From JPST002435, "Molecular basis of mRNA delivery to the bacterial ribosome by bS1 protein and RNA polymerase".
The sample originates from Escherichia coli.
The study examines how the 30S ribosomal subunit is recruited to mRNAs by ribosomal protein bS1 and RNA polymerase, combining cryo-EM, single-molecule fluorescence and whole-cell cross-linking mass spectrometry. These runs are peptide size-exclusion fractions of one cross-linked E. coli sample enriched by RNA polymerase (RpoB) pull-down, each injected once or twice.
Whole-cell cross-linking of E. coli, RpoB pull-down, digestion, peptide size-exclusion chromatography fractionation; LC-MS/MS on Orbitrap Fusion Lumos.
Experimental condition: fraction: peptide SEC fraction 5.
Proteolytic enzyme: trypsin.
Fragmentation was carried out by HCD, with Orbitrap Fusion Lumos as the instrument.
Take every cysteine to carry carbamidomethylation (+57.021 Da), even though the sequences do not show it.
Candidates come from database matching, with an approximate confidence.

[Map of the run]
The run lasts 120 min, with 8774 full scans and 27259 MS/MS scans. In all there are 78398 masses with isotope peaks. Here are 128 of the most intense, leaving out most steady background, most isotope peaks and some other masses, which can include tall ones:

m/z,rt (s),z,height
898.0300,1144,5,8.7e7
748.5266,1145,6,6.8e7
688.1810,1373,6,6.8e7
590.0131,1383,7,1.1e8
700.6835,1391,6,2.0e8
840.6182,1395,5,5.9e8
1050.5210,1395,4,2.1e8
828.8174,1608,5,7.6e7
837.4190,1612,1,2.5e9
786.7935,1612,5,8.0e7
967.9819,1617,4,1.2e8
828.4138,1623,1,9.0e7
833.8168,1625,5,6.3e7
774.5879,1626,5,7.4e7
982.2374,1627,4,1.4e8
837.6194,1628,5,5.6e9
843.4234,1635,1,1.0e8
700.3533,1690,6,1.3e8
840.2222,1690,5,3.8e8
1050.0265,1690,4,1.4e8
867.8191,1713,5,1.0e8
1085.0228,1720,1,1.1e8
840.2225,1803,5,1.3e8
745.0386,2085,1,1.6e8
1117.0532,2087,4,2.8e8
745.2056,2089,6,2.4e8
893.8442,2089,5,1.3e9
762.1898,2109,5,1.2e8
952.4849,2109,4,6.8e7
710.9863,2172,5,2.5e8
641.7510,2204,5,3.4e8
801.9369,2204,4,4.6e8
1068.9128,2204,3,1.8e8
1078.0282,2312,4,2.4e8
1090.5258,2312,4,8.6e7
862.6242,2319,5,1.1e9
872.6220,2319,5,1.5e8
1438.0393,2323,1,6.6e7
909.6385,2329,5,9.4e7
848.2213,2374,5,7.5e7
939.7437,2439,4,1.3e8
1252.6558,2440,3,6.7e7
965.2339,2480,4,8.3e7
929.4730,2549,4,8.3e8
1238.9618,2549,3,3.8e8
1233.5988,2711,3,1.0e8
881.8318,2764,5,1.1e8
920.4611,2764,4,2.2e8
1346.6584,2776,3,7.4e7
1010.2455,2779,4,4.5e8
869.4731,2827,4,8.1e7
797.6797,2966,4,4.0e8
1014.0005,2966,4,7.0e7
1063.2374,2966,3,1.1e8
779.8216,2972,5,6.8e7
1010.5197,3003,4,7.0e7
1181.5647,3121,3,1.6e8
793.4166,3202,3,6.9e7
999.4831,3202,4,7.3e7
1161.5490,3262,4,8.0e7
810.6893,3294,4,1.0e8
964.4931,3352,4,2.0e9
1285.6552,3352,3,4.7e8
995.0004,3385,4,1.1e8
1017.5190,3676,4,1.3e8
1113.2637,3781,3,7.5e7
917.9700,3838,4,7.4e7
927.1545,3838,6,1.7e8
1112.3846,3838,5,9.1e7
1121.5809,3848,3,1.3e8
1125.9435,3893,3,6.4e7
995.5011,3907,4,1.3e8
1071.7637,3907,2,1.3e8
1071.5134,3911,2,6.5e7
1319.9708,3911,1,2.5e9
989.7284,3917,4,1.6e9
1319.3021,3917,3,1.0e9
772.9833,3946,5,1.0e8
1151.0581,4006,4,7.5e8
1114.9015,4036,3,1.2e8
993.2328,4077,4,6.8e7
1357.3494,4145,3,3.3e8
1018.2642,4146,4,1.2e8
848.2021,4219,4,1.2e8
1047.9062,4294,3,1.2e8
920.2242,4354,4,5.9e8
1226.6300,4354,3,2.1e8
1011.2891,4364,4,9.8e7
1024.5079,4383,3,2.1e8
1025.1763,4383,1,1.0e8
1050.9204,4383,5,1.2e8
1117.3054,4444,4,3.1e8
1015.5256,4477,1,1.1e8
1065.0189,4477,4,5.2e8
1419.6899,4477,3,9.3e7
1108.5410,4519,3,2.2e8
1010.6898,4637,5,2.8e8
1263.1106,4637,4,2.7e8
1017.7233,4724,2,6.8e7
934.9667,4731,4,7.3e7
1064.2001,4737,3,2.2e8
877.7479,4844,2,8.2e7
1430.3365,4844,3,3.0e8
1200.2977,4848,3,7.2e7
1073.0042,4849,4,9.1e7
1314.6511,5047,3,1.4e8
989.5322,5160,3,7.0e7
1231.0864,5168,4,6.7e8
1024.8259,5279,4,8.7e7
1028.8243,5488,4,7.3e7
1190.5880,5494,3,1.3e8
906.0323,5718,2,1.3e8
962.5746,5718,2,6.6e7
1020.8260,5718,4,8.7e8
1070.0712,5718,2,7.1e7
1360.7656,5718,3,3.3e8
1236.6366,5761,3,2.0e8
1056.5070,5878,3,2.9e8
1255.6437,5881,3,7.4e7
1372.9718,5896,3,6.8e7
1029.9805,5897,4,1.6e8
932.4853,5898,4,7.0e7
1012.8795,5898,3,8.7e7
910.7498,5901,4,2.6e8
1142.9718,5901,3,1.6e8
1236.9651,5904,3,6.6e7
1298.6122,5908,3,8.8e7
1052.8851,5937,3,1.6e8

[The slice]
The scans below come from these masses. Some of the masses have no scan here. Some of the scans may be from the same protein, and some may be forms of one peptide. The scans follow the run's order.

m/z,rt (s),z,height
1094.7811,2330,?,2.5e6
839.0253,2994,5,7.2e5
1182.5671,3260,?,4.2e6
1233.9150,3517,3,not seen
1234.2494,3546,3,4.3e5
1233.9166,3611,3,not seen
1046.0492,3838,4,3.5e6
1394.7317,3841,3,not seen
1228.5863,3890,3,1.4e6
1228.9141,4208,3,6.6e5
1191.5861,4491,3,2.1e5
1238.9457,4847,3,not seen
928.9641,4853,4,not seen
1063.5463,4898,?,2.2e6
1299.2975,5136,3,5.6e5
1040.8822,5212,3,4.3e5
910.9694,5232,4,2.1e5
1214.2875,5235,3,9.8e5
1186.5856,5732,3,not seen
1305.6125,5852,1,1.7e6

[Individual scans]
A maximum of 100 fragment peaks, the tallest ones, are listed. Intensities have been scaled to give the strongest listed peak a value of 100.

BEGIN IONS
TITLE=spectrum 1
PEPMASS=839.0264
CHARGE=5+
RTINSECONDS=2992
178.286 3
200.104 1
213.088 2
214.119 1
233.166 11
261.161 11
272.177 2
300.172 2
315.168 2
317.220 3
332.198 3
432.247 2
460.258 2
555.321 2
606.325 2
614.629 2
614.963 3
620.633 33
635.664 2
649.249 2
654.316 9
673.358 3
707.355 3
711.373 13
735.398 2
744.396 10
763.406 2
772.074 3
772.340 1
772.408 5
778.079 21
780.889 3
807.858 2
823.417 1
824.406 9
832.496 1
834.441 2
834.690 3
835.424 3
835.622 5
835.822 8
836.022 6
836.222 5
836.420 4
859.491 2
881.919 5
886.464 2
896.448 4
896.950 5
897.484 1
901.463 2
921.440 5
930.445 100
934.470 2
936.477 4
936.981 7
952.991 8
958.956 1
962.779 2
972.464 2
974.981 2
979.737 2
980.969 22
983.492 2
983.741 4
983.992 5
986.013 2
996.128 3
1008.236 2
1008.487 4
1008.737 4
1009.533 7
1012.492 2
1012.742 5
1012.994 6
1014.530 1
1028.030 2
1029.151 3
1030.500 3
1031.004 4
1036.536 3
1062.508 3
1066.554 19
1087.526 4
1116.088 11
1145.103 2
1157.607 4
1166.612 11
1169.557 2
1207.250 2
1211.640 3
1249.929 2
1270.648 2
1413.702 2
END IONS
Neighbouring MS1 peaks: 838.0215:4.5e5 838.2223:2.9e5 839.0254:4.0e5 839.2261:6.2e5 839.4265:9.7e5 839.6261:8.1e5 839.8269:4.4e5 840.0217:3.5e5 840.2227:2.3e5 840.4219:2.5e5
Peak annotations: 317.220 = y3; 432.247 = y4; 859.491 = y8; 1211.640 = y12; 606.325 = y12++; 1413.702 = y14; 707.355 = y14++; 780.889 = y15++; 824.406 = y16++; 881.919 = y17++; 930.445 = y18++; 620.633 = y18+++; 980.969 = y19++; 654.316 = y19+++; 1030.500 = y20++; 1087.526 = y21++; 261.161 = b2; 332.198 = b3; 460.258 = b4; 1270.648 = b12; 896.448 = b17++; 952.991 = b18++; 635.664 = b18+++; 1009.533 = b19++; 673.358 = b19+++; 1066.554 = b20++; 711.373 = b20+++; 1116.088 = b21++; 744.396 = b21+++; 1166.612 = b22++; 778.079 = b22+++; 921.440 = y18-H2O++; 972.464 = y19-NH3++; 1157.607 = b22-H2O++; 233.166 = a2; 835.424 = prec-H2O^5; 835.622 = prec-NH3^5; 200.104 = int(AQ); 213.088 = int(PD); 214.119 = int(NV); 315.168 = int(NVT); 649.249 = int(PDSFSD); 835.822 = prec-NH3^5 isotope; 836.022 = prec-NH3^5 2nd isotope; 836.222 = prec-NH3^5 3rd isotope; 896.950 = b17++ isotope; 1031.004 = y20++ isotope
ID: LFAQGTSLDLSHPHVMGILNVTPDSFSDGGTHNSLIDAVK
Estimated confidence: fairly high
Protein: Dihydropteroate synthase (folP, P0AC13)

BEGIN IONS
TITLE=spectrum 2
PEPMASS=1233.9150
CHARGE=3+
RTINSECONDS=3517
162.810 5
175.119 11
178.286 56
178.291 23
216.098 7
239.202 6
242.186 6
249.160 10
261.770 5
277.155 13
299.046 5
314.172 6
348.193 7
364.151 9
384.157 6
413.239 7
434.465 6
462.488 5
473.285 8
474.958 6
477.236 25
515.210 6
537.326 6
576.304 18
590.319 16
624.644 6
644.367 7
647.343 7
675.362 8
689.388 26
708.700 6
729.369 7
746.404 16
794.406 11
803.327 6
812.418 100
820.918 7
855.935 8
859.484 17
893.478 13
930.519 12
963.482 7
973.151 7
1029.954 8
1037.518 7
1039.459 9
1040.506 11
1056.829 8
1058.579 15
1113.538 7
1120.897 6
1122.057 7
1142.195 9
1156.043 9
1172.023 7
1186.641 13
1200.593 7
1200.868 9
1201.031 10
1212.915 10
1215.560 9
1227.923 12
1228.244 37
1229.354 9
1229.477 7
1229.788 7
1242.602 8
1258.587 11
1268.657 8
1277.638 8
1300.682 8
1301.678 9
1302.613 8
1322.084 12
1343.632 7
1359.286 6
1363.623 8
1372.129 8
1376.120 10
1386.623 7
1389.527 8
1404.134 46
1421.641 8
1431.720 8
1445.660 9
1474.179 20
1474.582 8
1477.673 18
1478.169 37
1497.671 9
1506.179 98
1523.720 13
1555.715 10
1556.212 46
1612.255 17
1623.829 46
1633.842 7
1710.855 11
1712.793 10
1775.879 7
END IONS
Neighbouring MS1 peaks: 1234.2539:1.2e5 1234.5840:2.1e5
Peak annotations: 175.119 = y1; 473.285 = y4; 675.362 = y6; 859.484 = y8; 930.519 = y9; 1058.579 = y11; 1186.641 = y13; 1300.682 = y14; 1623.829 = y17; 812.418 = y17++; 1710.855 = y18; 855.935 = y18++; 1040.506 = y21++; 1258.587 = y25++; 1404.134 = y28++; 1506.179 = y30++; 1555.715 = y31++; 1612.255 = y32++; 277.155 = b2; 348.193 = b3; 477.236 = b4; 590.319 = b5; 689.388 = b6; 746.404 = b7; 893.478 = b8; 1386.623 = b13; 1477.673 = b29++; 729.369 = y7-NH3; 1372.129 = y28-CH4SO++; 1474.179 = y30-CH4SO++; 1497.671 = y30-NH3++; 1523.720 = y31-CH4SO++; 1029.954 = b19-H2O++; 249.160 = a2; 1228.244 = prec-NH3+++; 314.172 = int(AEL); 364.151 = int(YAE); 413.239 = int(AELV); 1301.678 = y14 isotope; 1478.169 = b29++ isotope
ID: IYAELVGFGM[Oxidation]SSDAYHMTSPPENGAGAALAMANALR
Estimated confidence: high
Protein: 3-oxoacyl-[acyl-carrier-protein] synthase 2 (fabF, P0AAI7)

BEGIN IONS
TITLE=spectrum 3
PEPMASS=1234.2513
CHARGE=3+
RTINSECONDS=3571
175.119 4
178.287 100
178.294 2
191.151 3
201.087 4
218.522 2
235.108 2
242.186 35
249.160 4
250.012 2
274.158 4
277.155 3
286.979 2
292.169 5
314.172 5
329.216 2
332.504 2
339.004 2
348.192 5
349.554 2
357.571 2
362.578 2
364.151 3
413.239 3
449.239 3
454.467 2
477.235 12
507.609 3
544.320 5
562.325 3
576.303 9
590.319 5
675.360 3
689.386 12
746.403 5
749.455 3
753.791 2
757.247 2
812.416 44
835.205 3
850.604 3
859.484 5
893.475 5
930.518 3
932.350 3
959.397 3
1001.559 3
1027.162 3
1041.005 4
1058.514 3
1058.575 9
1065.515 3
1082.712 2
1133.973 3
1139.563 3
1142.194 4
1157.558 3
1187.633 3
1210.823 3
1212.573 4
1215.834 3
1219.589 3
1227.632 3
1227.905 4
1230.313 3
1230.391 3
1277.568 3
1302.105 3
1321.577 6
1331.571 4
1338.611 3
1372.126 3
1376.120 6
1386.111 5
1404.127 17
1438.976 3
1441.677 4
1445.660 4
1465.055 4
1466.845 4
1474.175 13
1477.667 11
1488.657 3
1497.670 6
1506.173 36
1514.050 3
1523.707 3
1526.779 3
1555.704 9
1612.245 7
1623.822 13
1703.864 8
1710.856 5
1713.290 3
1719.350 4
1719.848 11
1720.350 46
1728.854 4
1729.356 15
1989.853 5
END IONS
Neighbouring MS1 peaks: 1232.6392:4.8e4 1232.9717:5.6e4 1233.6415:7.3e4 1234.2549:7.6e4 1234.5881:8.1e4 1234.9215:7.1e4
Peak annotations: 175.119 = y1; 544.320 = y5; 675.360 = y6; 859.484 = y8; 930.518 = y9; 1001.559 = y10; 1058.575 = y11; 1526.779 = y16; 1623.822 = y17; 812.416 = y17++; 1710.856 = y18; 1157.558 = y23++; 1302.105 = y26++; 1404.127 = y28++; 1506.173 = y30++; 1555.704 = y31++; 1612.245 = y32++; 277.155 = b2; 348.192 = b3; 477.235 = b4; 590.319 = b5; 689.386 = b6; 746.403 = b7; 893.475 = b8; 1989.853 = b18; 1321.577 = b25++; 1477.667 = b29++; 1372.126 = y28-CH4SO++; 1474.175 = y30-CH4SO++; 1497.670 = y30-NH3++; 1523.707 = y31-CH4SO++; 249.160 = a2; 449.239 = a4; 562.325 = a5; 1212.573 = prec-CH4SO+++; 1227.905 = prec-H2O+++; 314.172 = int(AEL); 364.151 = int(YAE); 413.239 = int(AELV)
ID: IYAELVGFGM[Oxidation]SSDAYHMTSPPENGAGAALAMANALR via the M+1 peak
Estimated confidence: fairly high
Protein: 3-oxoacyl-[acyl-carrier-protein] synthase 2 (fabF, P0AAI7)

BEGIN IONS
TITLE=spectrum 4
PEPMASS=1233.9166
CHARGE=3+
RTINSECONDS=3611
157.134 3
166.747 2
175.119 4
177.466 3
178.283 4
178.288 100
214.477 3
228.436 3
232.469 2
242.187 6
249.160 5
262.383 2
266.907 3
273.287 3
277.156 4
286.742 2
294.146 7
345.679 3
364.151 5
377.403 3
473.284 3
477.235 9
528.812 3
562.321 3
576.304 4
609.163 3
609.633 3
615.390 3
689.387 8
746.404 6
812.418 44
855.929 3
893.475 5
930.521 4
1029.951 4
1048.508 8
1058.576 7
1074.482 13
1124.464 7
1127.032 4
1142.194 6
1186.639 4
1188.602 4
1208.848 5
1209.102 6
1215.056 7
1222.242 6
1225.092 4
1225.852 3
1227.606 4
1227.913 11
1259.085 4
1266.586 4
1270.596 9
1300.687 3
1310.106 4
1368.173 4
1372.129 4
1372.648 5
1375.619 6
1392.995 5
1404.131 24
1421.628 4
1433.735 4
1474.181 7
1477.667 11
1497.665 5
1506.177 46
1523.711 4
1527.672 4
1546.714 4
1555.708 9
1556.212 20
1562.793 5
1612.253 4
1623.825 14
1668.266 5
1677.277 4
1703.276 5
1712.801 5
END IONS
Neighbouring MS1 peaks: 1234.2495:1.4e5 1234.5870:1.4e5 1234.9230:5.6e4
The same precursor as scan 2, but 2 min later. A modification may sit on another residue here, which would move the fragments between the two sites. Shared peaks include that scan's y14, y17, y17++, y18++, y28++, y30++, y31++ and y32++.
Peak annotations: 175.119 = y1; 473.284 = y4; 930.521 = y9; 1058.576 = y11; 1186.639 = y13; 1300.687 = y14; 1623.825 = y17; 812.418 = y17++; 855.929 = y18++; 1048.508 = y21++; 1266.586 = y25++; 1310.106 = y26++; 1375.619 = y27++; 1404.131 = y28++; 1506.177 = y30++; 1555.708 = y31++; 1612.253 = y32++; 277.156 = b2; 477.235 = b4; 689.387 = b6; 746.404 = b7; 893.475 = b8; 1477.667 = b29++; 1372.129 = y28-CH4SO++; 1474.181 = y30-CH4SO++; 1497.665 = y30-NH3++; 1523.711 = y31-CH4SO++; 1546.714 = y31-H2O++; 1668.266 = y33-NH3++; 1703.276 = y34-H2O++; 1029.951 = b19-H2O++; 249.160 = a2; 1227.913 = prec-H2O+++; 364.151 = int(YAE); 1556.212 = y31++ isotope
ID: IYAELVGFGMSSDAYHM[Oxidation]TSPPENGAGAALAMANALR
Estimated confidence: high
Protein: 3-oxoacyl-[acyl-carrier-protein] synthase 2 (fabF, P0AAI7)

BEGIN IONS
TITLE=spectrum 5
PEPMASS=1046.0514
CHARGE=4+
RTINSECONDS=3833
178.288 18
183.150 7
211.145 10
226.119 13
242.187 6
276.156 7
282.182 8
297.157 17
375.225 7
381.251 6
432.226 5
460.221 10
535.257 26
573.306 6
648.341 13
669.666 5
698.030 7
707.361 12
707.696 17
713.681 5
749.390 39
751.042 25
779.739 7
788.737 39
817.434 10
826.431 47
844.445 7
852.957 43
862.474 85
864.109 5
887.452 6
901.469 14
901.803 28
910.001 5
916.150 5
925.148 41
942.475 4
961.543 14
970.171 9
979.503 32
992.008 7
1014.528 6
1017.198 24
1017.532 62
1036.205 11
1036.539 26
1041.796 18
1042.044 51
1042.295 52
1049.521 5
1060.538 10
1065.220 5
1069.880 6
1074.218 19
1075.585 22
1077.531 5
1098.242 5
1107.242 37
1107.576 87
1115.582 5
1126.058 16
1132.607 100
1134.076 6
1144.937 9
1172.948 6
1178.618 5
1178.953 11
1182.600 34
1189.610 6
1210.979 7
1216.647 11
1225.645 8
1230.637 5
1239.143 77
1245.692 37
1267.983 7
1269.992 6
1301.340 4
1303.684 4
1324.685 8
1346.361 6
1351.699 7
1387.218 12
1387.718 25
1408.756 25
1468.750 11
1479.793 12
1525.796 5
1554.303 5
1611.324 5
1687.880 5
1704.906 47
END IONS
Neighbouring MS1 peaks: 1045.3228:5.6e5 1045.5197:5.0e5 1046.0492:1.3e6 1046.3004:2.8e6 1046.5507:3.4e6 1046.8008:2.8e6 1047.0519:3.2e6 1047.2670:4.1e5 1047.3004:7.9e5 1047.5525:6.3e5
Peak annotations: 276.156 = y2; 375.225 = y3; 535.257 = y4; 648.341 = y5; 749.390 = y6; 862.474 = y7; 961.543 = y8; 1075.585 = y9; 1132.607 = y10; 1245.692 = y11; 1408.756 = y12; 1479.793 = y13; 1704.906 = y15; 852.957 = y15++; 211.145 = b2; 282.182 = b3; 381.251 = b4; 1014.528 = b9; 992.008 = b17++; 1060.538 = b18++; 707.361 = b18+++; 1126.058 = b19++; 751.042 = b19+++; 1182.600 = b20++; 788.737 = b20+++; 1239.143 = b21++; 826.431 = b21+++; 1351.699 = b23++; 901.469 = b23+++; 1387.218 = b24++; 925.148 = b24+++; 1468.750 = b25++; 979.503 = b25+++; 1017.198 = b26+++; 1036.205 = b27+++; 1074.218 = b28+++; 1107.242 = b29+++; 1144.937 = b30+++; 1178.618 = b31+++; 1115.582 = y10-NH3; 1687.880 = y15-NH3; 1230.637 = b21-NH3++; 183.150 = a2; 1041.796 = prec-NH3++++; 226.119 = int(PQ); 297.157 = int(PQA); 460.221 = int(PQAY); 573.306 = int(PQAYL); 707.696 = b18+++ isotope; 901.803 = b23+++ isotope; 1017.532 = b26+++ isotope; 1036.539 = b27+++ isotope; 1042.044 = prec-NH3++++ isotope; 1042.295 = prec-NH3++++ 2nd isotope; 1107.576 = b29+++ isotope; 1178.953 = b31+++ isotope; 1387.718 = b24++ isotope
ID: LPAVNNIYELREPIAECHMLLPQAYLGNVITLCVEK
Estimated confidence: high
Protein: Elongation factor 4 (lepA, P60787)

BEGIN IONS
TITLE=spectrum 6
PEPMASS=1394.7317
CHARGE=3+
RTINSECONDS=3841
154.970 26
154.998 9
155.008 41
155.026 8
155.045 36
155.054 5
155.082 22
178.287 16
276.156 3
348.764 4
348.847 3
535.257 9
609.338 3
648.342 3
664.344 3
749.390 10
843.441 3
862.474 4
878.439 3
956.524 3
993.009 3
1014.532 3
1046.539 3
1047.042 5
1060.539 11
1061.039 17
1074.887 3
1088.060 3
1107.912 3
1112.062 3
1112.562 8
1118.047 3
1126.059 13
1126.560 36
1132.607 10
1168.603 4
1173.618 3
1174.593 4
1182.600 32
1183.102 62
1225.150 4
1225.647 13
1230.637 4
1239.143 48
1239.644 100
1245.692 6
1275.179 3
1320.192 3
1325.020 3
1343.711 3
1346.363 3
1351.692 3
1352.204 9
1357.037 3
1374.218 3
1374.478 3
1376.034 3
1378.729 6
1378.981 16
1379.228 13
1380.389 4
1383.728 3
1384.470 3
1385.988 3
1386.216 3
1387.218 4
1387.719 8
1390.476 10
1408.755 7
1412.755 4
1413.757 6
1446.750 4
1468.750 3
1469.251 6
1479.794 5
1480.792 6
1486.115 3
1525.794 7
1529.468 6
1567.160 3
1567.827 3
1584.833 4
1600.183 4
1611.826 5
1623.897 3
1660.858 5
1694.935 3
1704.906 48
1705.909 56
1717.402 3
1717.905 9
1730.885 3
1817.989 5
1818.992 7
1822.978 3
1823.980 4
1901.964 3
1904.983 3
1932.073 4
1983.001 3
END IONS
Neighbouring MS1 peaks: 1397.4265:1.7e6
Compared with scan 5, this peptide measures about 1.00 Da heavier. The peaks in common include that scan's y4, y5, y6, y7, y10, y11, y12 and y13. Shifted by that mass, divided by the ion's charge: scan 5's b23++ to 1352.204, b24++ to 1387.719, b25++ to 1469.251, y15 to 1705.909.
Peak annotations: 276.156 = y2; 535.257 = y4; 648.342 = y5; 749.390 = y6; 862.474 = y7; 1132.607 = y10; 1245.692 = y11; 1408.755 = y12; 1479.794 = y13; 1705.909 = y15; 1818.992 = y16; 1932.073 = y17; 1584.833 = y27++; 1730.885 = y29++; 1357.037 = y35+++; 609.338 = b6; 1014.532 = b9; 1412.755 = b12; 1822.978 = b16; 1983.001 = b17; 1060.539 = b18++; 1126.059 = b19++; 1182.600 = b20++; 1239.143 = b21++; 1352.204 = b23++; 1387.719 = b24++; 1469.251 = b25++; 1525.794 = b26++; 1660.858 = b29++; 1717.402 = b30++; 1230.637 = b21-NH3++; 1061.039 = b18++ isotope; 1183.102 = b20++ isotope; 1239.644 = b21++ isotope; 1413.757 = b12 isotope; 1480.792 = y13 isotope; 1717.905 = b30++ isotope; 1823.980 = b16 isotope
ID: LPAVNNIYELREPIAECHMLLPQ[Deamidated]AYLGNVITLCVEK
Estimated confidence: medium
Protein: Elongation factor 4 (lepA, P60787), if the peptide is right

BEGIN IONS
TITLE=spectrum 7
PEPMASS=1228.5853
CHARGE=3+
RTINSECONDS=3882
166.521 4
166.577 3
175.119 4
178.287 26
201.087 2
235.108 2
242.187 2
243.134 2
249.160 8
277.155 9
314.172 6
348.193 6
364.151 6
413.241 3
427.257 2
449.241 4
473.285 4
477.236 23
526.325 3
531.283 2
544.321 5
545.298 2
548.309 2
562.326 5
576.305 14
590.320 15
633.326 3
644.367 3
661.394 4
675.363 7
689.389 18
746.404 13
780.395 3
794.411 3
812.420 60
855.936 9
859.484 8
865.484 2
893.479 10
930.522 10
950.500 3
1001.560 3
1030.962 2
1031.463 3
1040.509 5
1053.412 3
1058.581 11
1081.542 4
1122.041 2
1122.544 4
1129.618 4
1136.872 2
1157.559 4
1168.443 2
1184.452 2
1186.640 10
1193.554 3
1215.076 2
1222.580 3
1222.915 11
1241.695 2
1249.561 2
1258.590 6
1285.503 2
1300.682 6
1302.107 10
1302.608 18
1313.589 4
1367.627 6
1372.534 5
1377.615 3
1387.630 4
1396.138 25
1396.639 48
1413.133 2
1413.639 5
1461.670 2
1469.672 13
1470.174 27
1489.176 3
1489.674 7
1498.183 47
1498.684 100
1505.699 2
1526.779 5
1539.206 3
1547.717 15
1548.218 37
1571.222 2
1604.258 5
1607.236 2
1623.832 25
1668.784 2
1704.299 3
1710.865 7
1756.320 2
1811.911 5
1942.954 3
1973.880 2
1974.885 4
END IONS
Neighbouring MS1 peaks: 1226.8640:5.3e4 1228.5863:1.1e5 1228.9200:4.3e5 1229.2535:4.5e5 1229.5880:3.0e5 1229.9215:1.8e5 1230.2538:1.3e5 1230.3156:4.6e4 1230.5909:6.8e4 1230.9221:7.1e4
Against scan 2, the neutral mass is about 15.99 Da lighter. The peaks in common include that scan's y13, y14, y17, y17++, y18, y18++, y21++ and y25++. Moved by the same mass, divided by the ion's charge: that scan's b29++ to 1469.672, y28++ to 1396.138, y30++ to 1498.183, y31++ to 1547.717, y32++ to 1604.258.
Peak annotations: 175.119 = y1; 473.285 = y4; 544.321 = y5; 675.363 = y6; 859.484 = y8; 930.522 = y9; 1001.560 = y10; 1058.581 = y11; 1129.618 = y12; 1186.640 = y13; 1300.682 = y14; 1526.779 = y16; 1623.832 = y17; 812.420 = y17++; 1710.865 = y18; 855.936 = y18++; 1811.911 = y19; 1942.954 = y20; 1040.509 = y21++; 1122.041 = y22++; 1157.559 = y23++; 1215.076 = y24++; 1258.590 = y25++; 1302.107 = y26++; 1367.627 = y27++; 1396.138 = y28++; 1498.183 = y30++; 1547.717 = y31++; 1604.258 = y32++; 1668.784 = y33++; 1704.299 = y34++; 277.155 = b2; 348.193 = b3; 477.236 = b4; 590.320 = b5; 689.389 = b6; 746.404 = b7; 893.479 = b8; 950.500 = b9; 1081.542 = b10; 1973.880 = b18; 1030.962 = b19++; 1249.561 = b23++; 1313.589 = b25++; 1377.615 = b27++; 1413.133 = b28++; 1469.672 = b29++; 1387.630 = y28-NH3++; 1489.176 = y30-H2O++; 1489.674 = y30-NH3++; 1539.206 = y31-NH3++; 249.160 = a2; 449.241 = a4; 562.326 = a5; 661.394 = a6; 865.484 = a8; 1222.580 = prec-H2O+++; 1222.915 = prec-NH3+++; 201.087 = int(AE); 235.108 = int(YA); 243.134 = int(EL); 314.172 = int(AEL); 364.151 = int(YAE); 413.241 = int(AELV); 1031.463 = b19++ isotope; 1122.544 = y22++ isotope; 1302.608 = y26++ isotope; 1396.639 = y28++ isotope; 1413.639 = b28++ isotope; 1470.174 = b29++ isotope; 1498.684 = y30++ isotope; 1548.218 = y31++ isotope; 1974.885 = b18 isotope
ID: IYAELVGFGMSSDAYHMTSPPENGAGAALAMANALR
Estimated confidence: high
Protein: 3-oxoacyl-[acyl-carrier-protein] synthase 2 (fabF, P0AAI7)

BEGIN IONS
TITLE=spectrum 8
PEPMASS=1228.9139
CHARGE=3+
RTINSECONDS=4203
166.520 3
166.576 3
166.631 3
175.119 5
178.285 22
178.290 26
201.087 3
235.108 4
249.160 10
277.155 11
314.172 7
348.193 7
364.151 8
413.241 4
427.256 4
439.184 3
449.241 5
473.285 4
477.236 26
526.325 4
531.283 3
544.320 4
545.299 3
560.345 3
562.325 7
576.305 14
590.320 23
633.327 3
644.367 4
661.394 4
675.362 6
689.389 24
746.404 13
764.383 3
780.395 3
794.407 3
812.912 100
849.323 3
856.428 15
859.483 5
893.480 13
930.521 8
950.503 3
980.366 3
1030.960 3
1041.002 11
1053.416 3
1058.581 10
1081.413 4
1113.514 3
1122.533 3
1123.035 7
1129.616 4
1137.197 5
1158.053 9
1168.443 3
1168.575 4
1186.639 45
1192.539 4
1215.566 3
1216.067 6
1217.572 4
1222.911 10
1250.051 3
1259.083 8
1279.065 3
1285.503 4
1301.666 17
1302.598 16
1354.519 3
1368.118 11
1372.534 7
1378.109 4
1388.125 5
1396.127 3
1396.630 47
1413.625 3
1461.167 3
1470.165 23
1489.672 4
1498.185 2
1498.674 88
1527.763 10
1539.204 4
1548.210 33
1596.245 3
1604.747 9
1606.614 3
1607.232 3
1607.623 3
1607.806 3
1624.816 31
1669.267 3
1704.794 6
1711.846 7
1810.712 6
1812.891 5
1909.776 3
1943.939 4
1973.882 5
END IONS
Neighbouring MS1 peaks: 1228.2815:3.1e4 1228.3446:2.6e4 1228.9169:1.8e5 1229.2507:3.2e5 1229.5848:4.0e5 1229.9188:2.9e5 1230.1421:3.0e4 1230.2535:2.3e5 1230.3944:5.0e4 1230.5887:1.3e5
Relative to scan 7, this peptide measures about 0.99 Da heavier. Recurring here: that scan's y4, y5, y6, y8, y9, y11, y12 and y13. Moved by the same mass, divided by the ion's charge: scan 7's b23++ to 1250.051, b27++ to 1378.109, b28++ to 1413.625, b29++ to 1470.165, y14 to 1301.666.
Peak annotations: 175.119 = y1; 473.285 = y4; 544.320 = y5; 675.362 = y6; 859.483 = y8; 930.521 = y9; 1058.581 = y11; 1129.616 = y12; 1186.639 = y13; 1301.666 = y14; 1527.763 = y16; 764.383 = y16++; 1624.816 = y17; 812.912 = y17++; 1711.846 = y18; 856.428 = y18++; 1812.891 = y19; 1943.939 = y20; 1041.002 = y21++; 1122.533 = y22++; 1158.053 = y23++; 1215.566 = y24++; 1259.083 = y25++; 1302.598 = y26++; 1368.118 = y27++; 1396.630 = y28++; 1498.674 = y30++; 1548.210 = y31++; 1669.267 = y33++; 1704.794 = y34++; 277.155 = b2; 348.193 = b3; 477.236 = b4; 590.320 = b5; 689.389 = b6; 746.404 = b7; 893.480 = b8; 950.503 = b9; 1168.575 = b11; 1604.747 = b15; 1973.882 = b18; 1030.960 = b19++; 1192.539 = b22++; 1250.051 = b23++; 1378.109 = b27++; 1413.625 = b28++; 1470.165 = b29++; 1388.125 = y28-NH3++; 1489.672 = y30-H2O++; 1539.204 = y31-H2O++; 1596.245 = y32-NH3++; 1461.167 = b29-H2O++; 249.160 = a2; 449.241 = a4; 562.325 = a5; 661.394 = a6; 1222.911 = prec-H2O+++; 201.087 = int(AE); 235.108 = int(YA); 314.172 = int(AEL); 364.151 = int(YAE); 413.241 = int(AELV); 439.184 = int(PPEN[Deamidated]); 1123.035 = y22++ isotope; 1216.067 = y24++ isotope
ID: IYAELVGFGMSSDAYHMTSPPEN[Deamidated]GAGAALAMANALR
Estimated confidence: high
Protein: 3-oxoacyl-[acyl-carrier-protein] synthase 2 (fabF, P0AAI7)

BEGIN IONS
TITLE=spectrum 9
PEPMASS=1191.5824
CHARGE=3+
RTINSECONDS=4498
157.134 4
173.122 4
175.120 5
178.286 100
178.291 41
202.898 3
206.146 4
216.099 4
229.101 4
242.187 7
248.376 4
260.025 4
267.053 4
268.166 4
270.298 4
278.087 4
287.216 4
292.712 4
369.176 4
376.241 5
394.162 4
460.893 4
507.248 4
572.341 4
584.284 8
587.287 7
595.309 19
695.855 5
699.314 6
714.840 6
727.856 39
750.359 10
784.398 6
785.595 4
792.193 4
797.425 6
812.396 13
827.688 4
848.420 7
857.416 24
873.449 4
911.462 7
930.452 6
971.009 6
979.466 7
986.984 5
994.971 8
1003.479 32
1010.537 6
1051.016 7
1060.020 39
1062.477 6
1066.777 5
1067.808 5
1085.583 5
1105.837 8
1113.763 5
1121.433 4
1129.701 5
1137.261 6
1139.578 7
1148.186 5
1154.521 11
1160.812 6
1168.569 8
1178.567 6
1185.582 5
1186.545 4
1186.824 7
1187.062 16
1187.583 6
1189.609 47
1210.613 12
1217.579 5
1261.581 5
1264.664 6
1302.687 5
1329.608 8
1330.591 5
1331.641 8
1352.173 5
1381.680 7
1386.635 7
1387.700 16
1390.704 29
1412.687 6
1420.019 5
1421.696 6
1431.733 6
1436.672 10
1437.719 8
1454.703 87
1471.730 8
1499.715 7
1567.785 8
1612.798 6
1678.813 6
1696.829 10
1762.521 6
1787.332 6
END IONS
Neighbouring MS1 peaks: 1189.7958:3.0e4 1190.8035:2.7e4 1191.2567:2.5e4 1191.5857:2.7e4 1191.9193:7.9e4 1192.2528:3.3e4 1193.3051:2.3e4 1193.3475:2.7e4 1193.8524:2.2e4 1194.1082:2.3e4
Peak annotations: 175.120 = y1; 584.284 = y4; 699.314 = y5; 812.396 = y6; 911.462 = y7; 1010.537 = y8; 1139.578 = y9; 1210.613 = y10; 1454.703 = y12; 727.856 = y12++; 1567.785 = y13; 784.398 = y13++; 1696.829 = y14; 930.452 = y15++; 1471.730 = y25++; 1329.608 = b12; 714.840 = b13++; 1499.715 = b14; 750.359 = b14++; 1612.798 = b15; 1003.479 = b18++; 1060.020 = b19++; 1217.579 = b22++; 1331.641 = b24++; 1437.719 = b26++; 1390.704 = y12-CH4SO; 695.855 = y12-CH4SO++; 1678.813 = y14-H2O; 369.176 = b4-NH3; 848.420 = b16-H2O++; 994.971 = b18-NH3++; 1051.016 = b19-H2O++; 1185.582 = prec-H2O+++; 216.099 = int(TN); 394.162 = int(TYE); 507.248 = int(LTYE)
ID: GVQTNMVYHGNQVALTYEIPM[Oxidation]AEVVLDFFDR
Estimated confidence: high
Protein: Elongation factor 4 (lepA, P60787)

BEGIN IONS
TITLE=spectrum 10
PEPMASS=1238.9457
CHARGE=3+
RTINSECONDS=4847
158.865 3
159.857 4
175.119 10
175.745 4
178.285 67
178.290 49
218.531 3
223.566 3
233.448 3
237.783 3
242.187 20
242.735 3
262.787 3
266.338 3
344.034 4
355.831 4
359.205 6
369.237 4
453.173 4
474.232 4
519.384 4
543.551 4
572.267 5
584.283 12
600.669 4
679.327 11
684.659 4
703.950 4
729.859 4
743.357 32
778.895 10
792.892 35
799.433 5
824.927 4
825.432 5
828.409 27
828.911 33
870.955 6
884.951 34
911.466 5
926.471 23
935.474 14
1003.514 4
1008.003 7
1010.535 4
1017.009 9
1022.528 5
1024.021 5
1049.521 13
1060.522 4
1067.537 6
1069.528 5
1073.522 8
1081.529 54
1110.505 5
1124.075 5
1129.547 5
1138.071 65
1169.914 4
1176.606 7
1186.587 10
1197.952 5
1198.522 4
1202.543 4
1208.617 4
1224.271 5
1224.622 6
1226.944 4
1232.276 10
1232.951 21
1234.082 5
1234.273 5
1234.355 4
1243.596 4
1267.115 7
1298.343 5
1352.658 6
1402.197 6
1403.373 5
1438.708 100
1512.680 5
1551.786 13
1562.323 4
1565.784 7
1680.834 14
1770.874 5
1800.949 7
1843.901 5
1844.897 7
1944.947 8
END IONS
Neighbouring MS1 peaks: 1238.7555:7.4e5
Peak annotations: 175.119 = y1; 584.283 = y4; 911.466 = y7; 1010.535 = y8; 1438.708 = y12; 1551.786 = y13; 1680.834 = y14; 1843.901 = y15; 1944.947 = y16; 1049.521 = b9; 1186.587 = b10; 1243.596 = b11; 679.327 = b12++; 743.357 = b13++; 792.892 = b14++; 828.409 = b15++; 884.951 = b16++; 935.474 = b17++; 1017.009 = b18++; 1081.529 = b19++; 1138.071 = b20++; 926.471 = b17-H2O++; 1008.003 = b18-H2O++; 1232.276 = prec-H2O+++; 828.911 = b15++ isotope; 1844.897 = y15 isotope
ID: RGVQTNMVYHGNQVALTYEIPMAEVVLDFFDR via the M+2 peak
Estimated confidence: fairly high
Protein: Elongation factor 4 (lepA, P60787)

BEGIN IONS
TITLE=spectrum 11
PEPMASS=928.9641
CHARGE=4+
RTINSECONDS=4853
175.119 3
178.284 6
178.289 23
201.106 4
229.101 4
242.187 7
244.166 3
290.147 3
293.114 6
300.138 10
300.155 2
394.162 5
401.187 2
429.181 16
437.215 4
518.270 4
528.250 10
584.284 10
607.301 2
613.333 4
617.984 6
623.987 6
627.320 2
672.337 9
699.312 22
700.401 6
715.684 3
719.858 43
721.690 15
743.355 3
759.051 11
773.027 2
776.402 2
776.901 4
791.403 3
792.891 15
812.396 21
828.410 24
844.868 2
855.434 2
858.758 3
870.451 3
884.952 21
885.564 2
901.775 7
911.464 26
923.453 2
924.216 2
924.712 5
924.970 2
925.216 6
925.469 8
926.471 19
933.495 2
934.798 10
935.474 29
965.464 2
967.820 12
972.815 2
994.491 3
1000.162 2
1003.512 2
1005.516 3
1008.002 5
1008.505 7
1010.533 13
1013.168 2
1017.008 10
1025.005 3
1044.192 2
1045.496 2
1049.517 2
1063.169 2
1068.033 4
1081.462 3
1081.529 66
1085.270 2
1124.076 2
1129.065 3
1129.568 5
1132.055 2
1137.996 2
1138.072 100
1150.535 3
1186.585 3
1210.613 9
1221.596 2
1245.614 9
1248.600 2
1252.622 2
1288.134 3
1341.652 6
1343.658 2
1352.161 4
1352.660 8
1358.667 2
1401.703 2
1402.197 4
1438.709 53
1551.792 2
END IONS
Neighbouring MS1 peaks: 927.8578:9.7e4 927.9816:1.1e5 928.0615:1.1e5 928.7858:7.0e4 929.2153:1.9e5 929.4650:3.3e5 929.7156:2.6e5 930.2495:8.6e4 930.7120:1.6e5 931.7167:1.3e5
Compared with scan 9, this peptide measures about 140.10 Da heavier. Shared peaks include scan 9's y1, y4, y5, y6, y7, y8 and y10. Moved by the same mass, divided by the ion's charge: scan 9's b24++ to 1401.703 (b25++ here).
Peak annotations: 175.119 = y1; 290.147 = y2; 437.215 = y3; 584.284 = y4; 699.312 = y5; 812.396 = y6; 911.464 = y7; 1010.533 = y8; 1210.613 = y10; 1341.652 = y11; 1438.709 = y12; 719.858 = y12++; 1551.792 = y13; 776.402 = y13++; 1049.517 = b9; 1186.585 = b10; 743.355 = b13++; 792.891 = b14++; 828.410 = b15++; 884.952 = b16++; 935.474 = b17++; 623.987 = b17+++; 1017.008 = b18++; 1081.529 = b19++; 1138.072 = b20++; 759.051 = b20+++; 791.403 = b21+++; 858.758 = b23+++; 1352.161 = b24++; 901.775 = b24+++; 1401.703 = b25++; 934.798 = b25+++; 967.820 = b26+++; 1005.516 = b27+++; 926.471 = b17-H2O++; 1008.002 = b18-H2O++; 1129.065 = b20-H2O++; 1129.568 = b20-NH3++; 924.712 = prec-NH3++++; 201.106 = int(PM-CO); 229.101 = int(PM); 293.114 = int(YE); 300.138 = int(PMA); 300.155 = int(AEV); 394.162 = int(TYE); 429.181 = int(PMAE); 528.250 = int(PMAEV); 627.320 = int(PMAEVV); 924.970 = prec-NH3++++ isotope; 925.216 = prec-NH3++++ 2nd isotope; 925.469 = prec-NH3++++ 3rd isotope; 1008.505 = b18-H2O++ isotope; 1352.660 = b24++ isotope; 1402.197 = b25++ isotope
ID: RGVQTNMVYHGNQVALTYEIPMAEVVLDFFDR
Estimated confidence: high
Protein: Elongation factor 4 (lepA, P60787)

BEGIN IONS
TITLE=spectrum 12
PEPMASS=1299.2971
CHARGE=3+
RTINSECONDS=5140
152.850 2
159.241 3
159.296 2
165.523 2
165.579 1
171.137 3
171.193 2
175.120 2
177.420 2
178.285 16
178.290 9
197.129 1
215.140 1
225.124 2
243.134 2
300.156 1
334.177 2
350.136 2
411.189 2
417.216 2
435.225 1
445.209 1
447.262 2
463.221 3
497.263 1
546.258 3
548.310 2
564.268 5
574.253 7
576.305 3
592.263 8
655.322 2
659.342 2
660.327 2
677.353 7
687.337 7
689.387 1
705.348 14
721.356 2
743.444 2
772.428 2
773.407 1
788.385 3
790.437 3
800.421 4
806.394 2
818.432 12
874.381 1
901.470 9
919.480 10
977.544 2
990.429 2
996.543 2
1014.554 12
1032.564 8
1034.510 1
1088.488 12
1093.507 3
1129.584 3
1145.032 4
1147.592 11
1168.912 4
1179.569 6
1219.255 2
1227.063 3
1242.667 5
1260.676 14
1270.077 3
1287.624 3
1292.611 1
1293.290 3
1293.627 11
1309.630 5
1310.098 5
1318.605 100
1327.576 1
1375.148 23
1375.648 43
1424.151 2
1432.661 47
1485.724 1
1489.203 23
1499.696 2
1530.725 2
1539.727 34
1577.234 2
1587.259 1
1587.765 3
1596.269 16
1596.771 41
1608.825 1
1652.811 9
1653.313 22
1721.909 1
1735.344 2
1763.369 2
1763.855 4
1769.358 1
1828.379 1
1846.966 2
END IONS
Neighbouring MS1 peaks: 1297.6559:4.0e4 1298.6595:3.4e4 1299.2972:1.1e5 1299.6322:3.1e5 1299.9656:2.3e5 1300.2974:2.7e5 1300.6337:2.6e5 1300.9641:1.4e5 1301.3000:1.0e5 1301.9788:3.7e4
Peak annotations: 175.120 = y1; 1309.630 = y10; 655.322 = y10++; 874.381 = y13++; 990.429 = y15++; 1088.488 = y17++; 1145.032 = y18++; 1270.077 = y20++; 1318.605 = y21++; 1375.148 = y22++; 1432.661 = y23++; 1489.203 = y24++; 1539.727 = y25++; 1596.269 = y26++; 1652.811 = y27++; 243.134 = b2; 592.263 = b5; 705.348 = b6; 818.432 = b7; 919.480 = b8; 1032.564 = b9; 1147.592 = b10; 1260.676 = b11; 1292.611 = y10-NH3; 1310.098 = y21-NH3++; 1424.151 = y23-NH3++; 1530.725 = y25-H2O++; 1587.259 = y26-H2O++; 1587.765 = y26-NH3++; 225.124 = b2-H2O; 411.189 = b4-H2O; 574.253 = b5-H2O; 687.337 = b6-H2O; 800.421 = b7-H2O; 901.470 = b8-H2O; 1014.554 = b9-H2O; 1129.584 = b10-H2O; 1242.667 = b11-H2O; 215.140 = a2; 564.268 = a5; 677.353 = a6; 790.437 = a7; 1293.290 = prec-H2O+++; 1293.627 = prec-NH3+++; 197.129 = int(PV); 300.156 = int(LEG); 334.177 = int(GYL); 350.136 = int(EGY); 447.262 = int(GYLL); 463.221 = int(LEGY); 1375.648 = y22++ isotope; 1596.771 = y26++ isotope; 1653.313 = y27++ isotope
ID: ELEGYLLTLDIPSYLPVMTYCDNQALREEMYR
Estimated confidence: fairly high
Protein: Oligopeptidase A (prlC, P27298)

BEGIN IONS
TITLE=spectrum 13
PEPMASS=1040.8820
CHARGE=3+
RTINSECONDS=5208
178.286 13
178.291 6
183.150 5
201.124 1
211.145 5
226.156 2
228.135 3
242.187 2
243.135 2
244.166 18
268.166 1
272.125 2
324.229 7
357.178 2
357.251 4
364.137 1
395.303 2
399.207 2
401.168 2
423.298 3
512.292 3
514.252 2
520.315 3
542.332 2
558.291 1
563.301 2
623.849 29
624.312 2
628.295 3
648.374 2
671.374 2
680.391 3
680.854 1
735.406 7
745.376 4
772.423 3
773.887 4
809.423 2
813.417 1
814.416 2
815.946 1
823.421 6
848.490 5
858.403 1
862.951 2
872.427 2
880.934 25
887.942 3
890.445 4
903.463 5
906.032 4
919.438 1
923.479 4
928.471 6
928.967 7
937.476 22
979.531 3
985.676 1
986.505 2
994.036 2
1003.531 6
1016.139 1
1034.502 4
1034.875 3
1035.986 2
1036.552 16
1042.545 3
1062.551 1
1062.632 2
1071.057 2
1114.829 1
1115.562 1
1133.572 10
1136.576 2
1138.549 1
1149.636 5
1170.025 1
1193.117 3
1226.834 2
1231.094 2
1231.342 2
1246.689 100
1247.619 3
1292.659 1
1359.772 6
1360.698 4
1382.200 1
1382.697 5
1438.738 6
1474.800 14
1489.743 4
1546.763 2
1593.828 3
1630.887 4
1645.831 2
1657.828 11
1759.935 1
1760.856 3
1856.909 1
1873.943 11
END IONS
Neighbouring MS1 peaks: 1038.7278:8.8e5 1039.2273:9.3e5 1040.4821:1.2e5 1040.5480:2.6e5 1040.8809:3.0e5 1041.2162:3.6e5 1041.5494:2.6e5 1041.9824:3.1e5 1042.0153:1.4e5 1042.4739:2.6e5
Peak annotations: 1645.831 = y14; 823.421 = y14++; 1760.856 = y15; 880.934 = y15++; 1873.943 = y16; 937.476 = y16++; 1036.552 = y18++; 1247.619 = b11; 1360.698 = b12; 814.416 = y14-H2O++; 872.427 = y15-NH3++; 1856.909 = y16-NH3; 928.471 = y16-H2O++; 928.967 = y16-NH3++
ID: TDEGWLYLAVVIDLWSRAVIGWSMSPR
Estimated confidence: low
Protein: Transposase InsF for insertion sequence IS3A (insF1, P0CF79) (or a close relative), if the peptide is right

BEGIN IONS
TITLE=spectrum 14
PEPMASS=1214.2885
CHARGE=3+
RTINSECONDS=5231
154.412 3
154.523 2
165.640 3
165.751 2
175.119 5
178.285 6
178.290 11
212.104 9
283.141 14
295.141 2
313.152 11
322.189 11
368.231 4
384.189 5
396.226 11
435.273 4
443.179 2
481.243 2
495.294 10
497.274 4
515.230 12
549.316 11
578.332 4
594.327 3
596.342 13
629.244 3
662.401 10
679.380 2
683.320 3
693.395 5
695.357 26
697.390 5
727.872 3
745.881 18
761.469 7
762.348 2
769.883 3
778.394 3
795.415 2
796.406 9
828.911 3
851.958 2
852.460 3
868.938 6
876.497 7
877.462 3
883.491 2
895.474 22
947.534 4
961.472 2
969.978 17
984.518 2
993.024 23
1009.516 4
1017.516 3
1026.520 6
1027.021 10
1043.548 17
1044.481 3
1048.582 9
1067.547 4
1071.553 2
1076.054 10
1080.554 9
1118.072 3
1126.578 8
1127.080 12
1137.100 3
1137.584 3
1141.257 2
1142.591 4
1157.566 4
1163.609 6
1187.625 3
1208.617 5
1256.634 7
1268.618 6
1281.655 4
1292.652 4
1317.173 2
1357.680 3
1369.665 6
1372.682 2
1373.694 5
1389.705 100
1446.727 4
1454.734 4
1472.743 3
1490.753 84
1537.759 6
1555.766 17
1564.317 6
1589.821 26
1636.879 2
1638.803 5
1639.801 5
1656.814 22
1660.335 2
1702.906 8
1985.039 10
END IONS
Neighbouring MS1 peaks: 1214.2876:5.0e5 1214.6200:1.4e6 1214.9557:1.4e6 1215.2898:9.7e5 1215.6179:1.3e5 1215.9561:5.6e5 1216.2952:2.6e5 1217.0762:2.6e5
Peak annotations: 175.119 = y1; 322.189 = y2; 435.273 = y3; 549.316 = y4; 662.401 = y5; 761.469 = y6; 876.497 = y7; 947.534 = y8; 1048.582 = y9; 1163.609 = y10; 1292.652 = y11; 1389.705 = y12; 695.357 = y12++; 1490.753 = y13; 745.881 = y13++; 1589.821 = y14; 795.415 = y14++; 1702.906 = y15; 851.958 = y15++; 1985.039 = y18; 993.024 = y18++; 1043.548 = y19++; 1373.694 = y26++; 515.230 = b5; 683.320 = b7; 796.406 = b8; 895.474 = b9; 1009.516 = b10; 1080.554 = b11; 1137.584 = b12; 1268.618 = b13; 1369.665 = b14; 1555.766 = b16; 1656.814 = b17; 1372.682 = y12-NH3; 1472.743 = y13-H2O; 984.518 = y18-NH3++; 778.394 = b8-H2O; 877.462 = b9-H2O; 1537.759 = b16-H2O; 1638.803 = b17-H2O; 1639.801 = b17-NH3; 1208.617 = prec-NH3+++; 212.104 = int(PN); 283.141 = int(PNA); 295.141 = int(PNT-H2O); 313.152 = int(PNT); 384.189 = int(NTPA); 396.226 = int(PNAL); 443.179 = int(TPED); 481.243 = int(PNTPA); 495.294 = int(PALVN); 594.327 = int(PNTPAL); 596.342 = int(PNALVT); 629.244 = int(PEDTAD); 852.460 = y15++ isotope
ID: AMPNTPALVNAGMTSVTPNALVTPEDTADVLNIFR
Estimated confidence: high
Protein: Pyrroline-5-carboxylate reductase (proC, P0A9L8)

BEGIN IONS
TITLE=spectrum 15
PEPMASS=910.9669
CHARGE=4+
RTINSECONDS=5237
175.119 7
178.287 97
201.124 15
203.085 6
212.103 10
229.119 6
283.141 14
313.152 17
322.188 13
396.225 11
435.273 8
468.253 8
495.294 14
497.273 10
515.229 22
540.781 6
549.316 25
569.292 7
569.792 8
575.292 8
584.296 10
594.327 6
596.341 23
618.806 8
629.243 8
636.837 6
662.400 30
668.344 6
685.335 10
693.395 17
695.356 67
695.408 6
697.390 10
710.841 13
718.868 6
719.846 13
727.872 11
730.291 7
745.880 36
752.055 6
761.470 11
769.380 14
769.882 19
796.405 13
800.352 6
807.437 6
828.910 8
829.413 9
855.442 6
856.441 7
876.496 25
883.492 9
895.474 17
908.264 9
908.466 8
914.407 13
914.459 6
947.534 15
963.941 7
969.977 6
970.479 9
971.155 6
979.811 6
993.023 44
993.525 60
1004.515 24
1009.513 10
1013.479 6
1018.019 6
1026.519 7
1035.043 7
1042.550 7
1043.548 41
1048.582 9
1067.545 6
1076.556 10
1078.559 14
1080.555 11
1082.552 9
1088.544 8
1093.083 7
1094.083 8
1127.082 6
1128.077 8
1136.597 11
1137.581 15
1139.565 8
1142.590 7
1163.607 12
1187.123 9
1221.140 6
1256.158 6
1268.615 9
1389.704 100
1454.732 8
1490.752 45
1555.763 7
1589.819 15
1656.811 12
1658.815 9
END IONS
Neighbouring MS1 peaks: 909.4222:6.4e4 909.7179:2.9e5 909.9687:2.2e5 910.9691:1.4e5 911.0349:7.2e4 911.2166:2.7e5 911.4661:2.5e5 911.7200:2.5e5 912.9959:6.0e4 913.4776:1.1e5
The same neutral mass as scan 14, at another charge and at about the same time. The peaks in common include scan 14's y10, y12, y12++, y13, y13++, y14, y18++ and y19++.
Peak annotations: 175.119 = y1; 322.188 = y2; 435.273 = y3; 549.316 = y4; 662.400 = y5; 761.470 = y6; 876.496 = y7; 947.534 = y8; 1048.582 = y9; 1163.607 = y10; 1389.704 = y12; 695.356 = y12++; 1490.752 = y13; 745.880 = y13++; 1589.819 = y14; 993.023 = y18++; 1043.548 = y19++; 1093.083 = y20++; 1136.597 = y21++; 1187.123 = y22++; 203.085 = b2; 515.229 = b5; 796.405 = b8; 895.474 = b9; 1009.513 = b10; 1080.555 = b11; 1137.581 = b12; 1268.615 = b13; 1555.763 = b16; 1656.811 = b17; 1035.043 = y19-NH3++; 1128.077 = y21-NH3++; 201.124 = int(VT); 212.103 = int(PN); 283.141 = int(PNA); 313.152 = int(PNT); 396.225 = int(PNAL); 495.294 = int(PALVN); 594.327 = int(PNTPAL); 596.341 = int(PNALVT); 629.243 = int(PEDTAD); 993.525 = y18++ isotope
ID: AMPNTPALVNAGMTSVTPNALVTPEDTADVLNIFR
Estimated confidence: high
Protein: Pyrroline-5-carboxylate reductase (proC, P0A9L8)

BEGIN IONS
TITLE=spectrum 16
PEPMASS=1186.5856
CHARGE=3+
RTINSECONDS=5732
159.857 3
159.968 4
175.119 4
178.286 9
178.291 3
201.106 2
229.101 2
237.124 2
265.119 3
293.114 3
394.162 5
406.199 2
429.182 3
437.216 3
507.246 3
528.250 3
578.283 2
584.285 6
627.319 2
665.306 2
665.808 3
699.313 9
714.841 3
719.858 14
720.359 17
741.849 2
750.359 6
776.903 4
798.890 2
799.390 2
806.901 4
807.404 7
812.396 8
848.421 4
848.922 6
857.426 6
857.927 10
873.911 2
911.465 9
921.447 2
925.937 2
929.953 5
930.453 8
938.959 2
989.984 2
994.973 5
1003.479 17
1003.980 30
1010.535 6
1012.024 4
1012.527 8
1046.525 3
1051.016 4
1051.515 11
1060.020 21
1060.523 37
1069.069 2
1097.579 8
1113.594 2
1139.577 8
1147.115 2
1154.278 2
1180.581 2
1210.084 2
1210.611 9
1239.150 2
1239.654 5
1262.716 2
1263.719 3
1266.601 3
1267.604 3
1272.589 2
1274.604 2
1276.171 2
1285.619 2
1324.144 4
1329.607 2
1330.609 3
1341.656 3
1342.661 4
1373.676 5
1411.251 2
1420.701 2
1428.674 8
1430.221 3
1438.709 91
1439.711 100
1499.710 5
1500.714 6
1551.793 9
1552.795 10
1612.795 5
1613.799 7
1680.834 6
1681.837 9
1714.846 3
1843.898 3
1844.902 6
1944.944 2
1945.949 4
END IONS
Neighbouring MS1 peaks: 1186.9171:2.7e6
Peak annotations: 175.119 = y1; 437.216 = y3; 584.285 = y4; 699.313 = y5; 812.396 = y6; 911.465 = y7; 1010.535 = y8; 1139.577 = y9; 1210.611 = y10; 1341.656 = y11; 1438.709 = y12; 719.858 = y12++; 1551.793 = y13; 1680.834 = y14; 1843.898 = y15; 1944.944 = y16; 1329.607 = b12; 665.306 = b12++; 1428.674 = b13; 714.841 = b13++; 1499.710 = b14; 750.359 = b14++; 1612.795 = b15; 806.901 = b15++; 857.426 = b16++; 938.959 = b17++; 1003.479 = b18++; 1060.020 = b19++; 1420.701 = y12-H2O; 1324.144 = y23-NH3++; 741.849 = b14-NH3++; 848.421 = b16-H2O++; 929.953 = b17-H2O++; 994.973 = b18-NH3++; 1051.016 = b19-H2O++; 1051.515 = b19-NH3++; 1180.581 = prec-NH3+++; 201.106 = int(PM-CO); 229.101 = int(PM); 237.124 = int(TY-CO); 265.119 = int(TY); 293.114 = int(YE); 394.162 = int(TYE); 406.199 = int(YEI); 429.182 = int(PMAE); 507.246 = int(LTYE); 528.250 = int(PMAEV); 627.319 = int(PMAEVV); 665.808 = b12++ isotope; 720.359 = y12++ isotope; 807.404 = b15++ isotope; 848.922 = b16-H2O++ isotope; 857.927 = b16++ isotope; 930.453 = b17-H2O++ isotope; 1003.980 = b18++ isotope; 1060.523 = b19++ isotope; 1330.609 = b12 isotope; 1342.661 = y11 isotope; 1439.711 = y12 isotope; 1500.714 = b14 isotope; 1552.795 = y13 isotope; 1613.799 = b15 isotope; 1681.837 = y14 isotope; 1844.902 = y15 isotope; 1945.949 = y16 isotope
ID: GVQTNMVYHGNQVALTYEIPMAEVVLDFFDR via the M+1 peak
Estimated confidence: fairly high
Protein: Elongation factor 4 (lepA, P60787)

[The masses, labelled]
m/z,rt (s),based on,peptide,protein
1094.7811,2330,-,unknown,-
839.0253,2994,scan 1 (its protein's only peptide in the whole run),LFAQGTSLDLSHPHVMGILNVTPDSFSDGGTHNSLIDAVK,folP (rests on one peptide)
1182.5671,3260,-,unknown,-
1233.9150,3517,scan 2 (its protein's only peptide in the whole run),IYAELVGFGM[Oxidation]SSDAYHMTSPPENGAGAALAMANALR,fabF (rests on one peptide)
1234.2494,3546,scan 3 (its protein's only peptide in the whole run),IYAELVGFGM[Oxidation]SSDAYHMTSPPENGAGAALAMANALR via the M+1 peak,fabF (rests on one peptide)
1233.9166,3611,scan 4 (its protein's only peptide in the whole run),IYAELVGFGMSSDAYHM[Oxidation]TSPPENGAGAALAMANALR,fabF (rests on one peptide)
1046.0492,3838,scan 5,LPAVNNIYELREPIAECHMLLPQAYLGNVITLCVEK,lepA
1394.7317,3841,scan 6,LPAVNNIYELREPIAECHMLLPQ[Deamidated]AYLGNVITLCVEK (uncertain),"lepA, if the peptide is right"
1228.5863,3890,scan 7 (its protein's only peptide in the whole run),IYAELVGFGMSSDAYHMTSPPENGAGAALAMANALR,fabF (rests on one peptide)
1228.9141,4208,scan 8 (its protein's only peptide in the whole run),IYAELVGFGMSSDAYHMTSPPEN[Deamidated]GAGAALAMANALR,fabF (rests on one peptide)
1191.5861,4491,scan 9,GVQTNMVYHGNQVALTYEIPM[Oxidation]AEVVLDFFDR,lepA
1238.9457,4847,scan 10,RGVQTNMVYHGNQVALTYEIPMAEVVLDFFDR via the M+2 peak,lepA
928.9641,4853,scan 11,RGVQTNMVYHGNQVALTYEIPMAEVVLDFFDR,lepA
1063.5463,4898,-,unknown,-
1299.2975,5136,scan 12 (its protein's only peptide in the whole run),ELEGYLLTLDIPSYLPVMTYCDNQALREEMYR,prlC (rests on one peptide)
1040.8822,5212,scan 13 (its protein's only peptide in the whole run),TDEGWLYLAVVIDLWSRAVIGWSMSPR (uncertain),"insF1 (or a close relative), if the peptide is right (rests on one peptide)"
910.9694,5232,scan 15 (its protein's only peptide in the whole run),AMPNTPALVNAGMTSVTPNALVTPEDTADVLNIFR,proC (rests on one peptide)
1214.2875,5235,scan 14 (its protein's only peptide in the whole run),AMPNTPALVNAGMTSVTPNALVTPEDTADVLNIFR,proC (rests on one peptide)
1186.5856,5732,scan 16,GVQTNMVYHGNQVALTYEIPMAEVVLDFFDR via the M+1 peak,lepA
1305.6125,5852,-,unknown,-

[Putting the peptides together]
- Scans 5, 9, 10, 11 and 16: 3 peptides of Elongation factor 4 (lepA, P60787). These scans cover residues 390-457 of its 599 residues. Scan 6 may belong here too.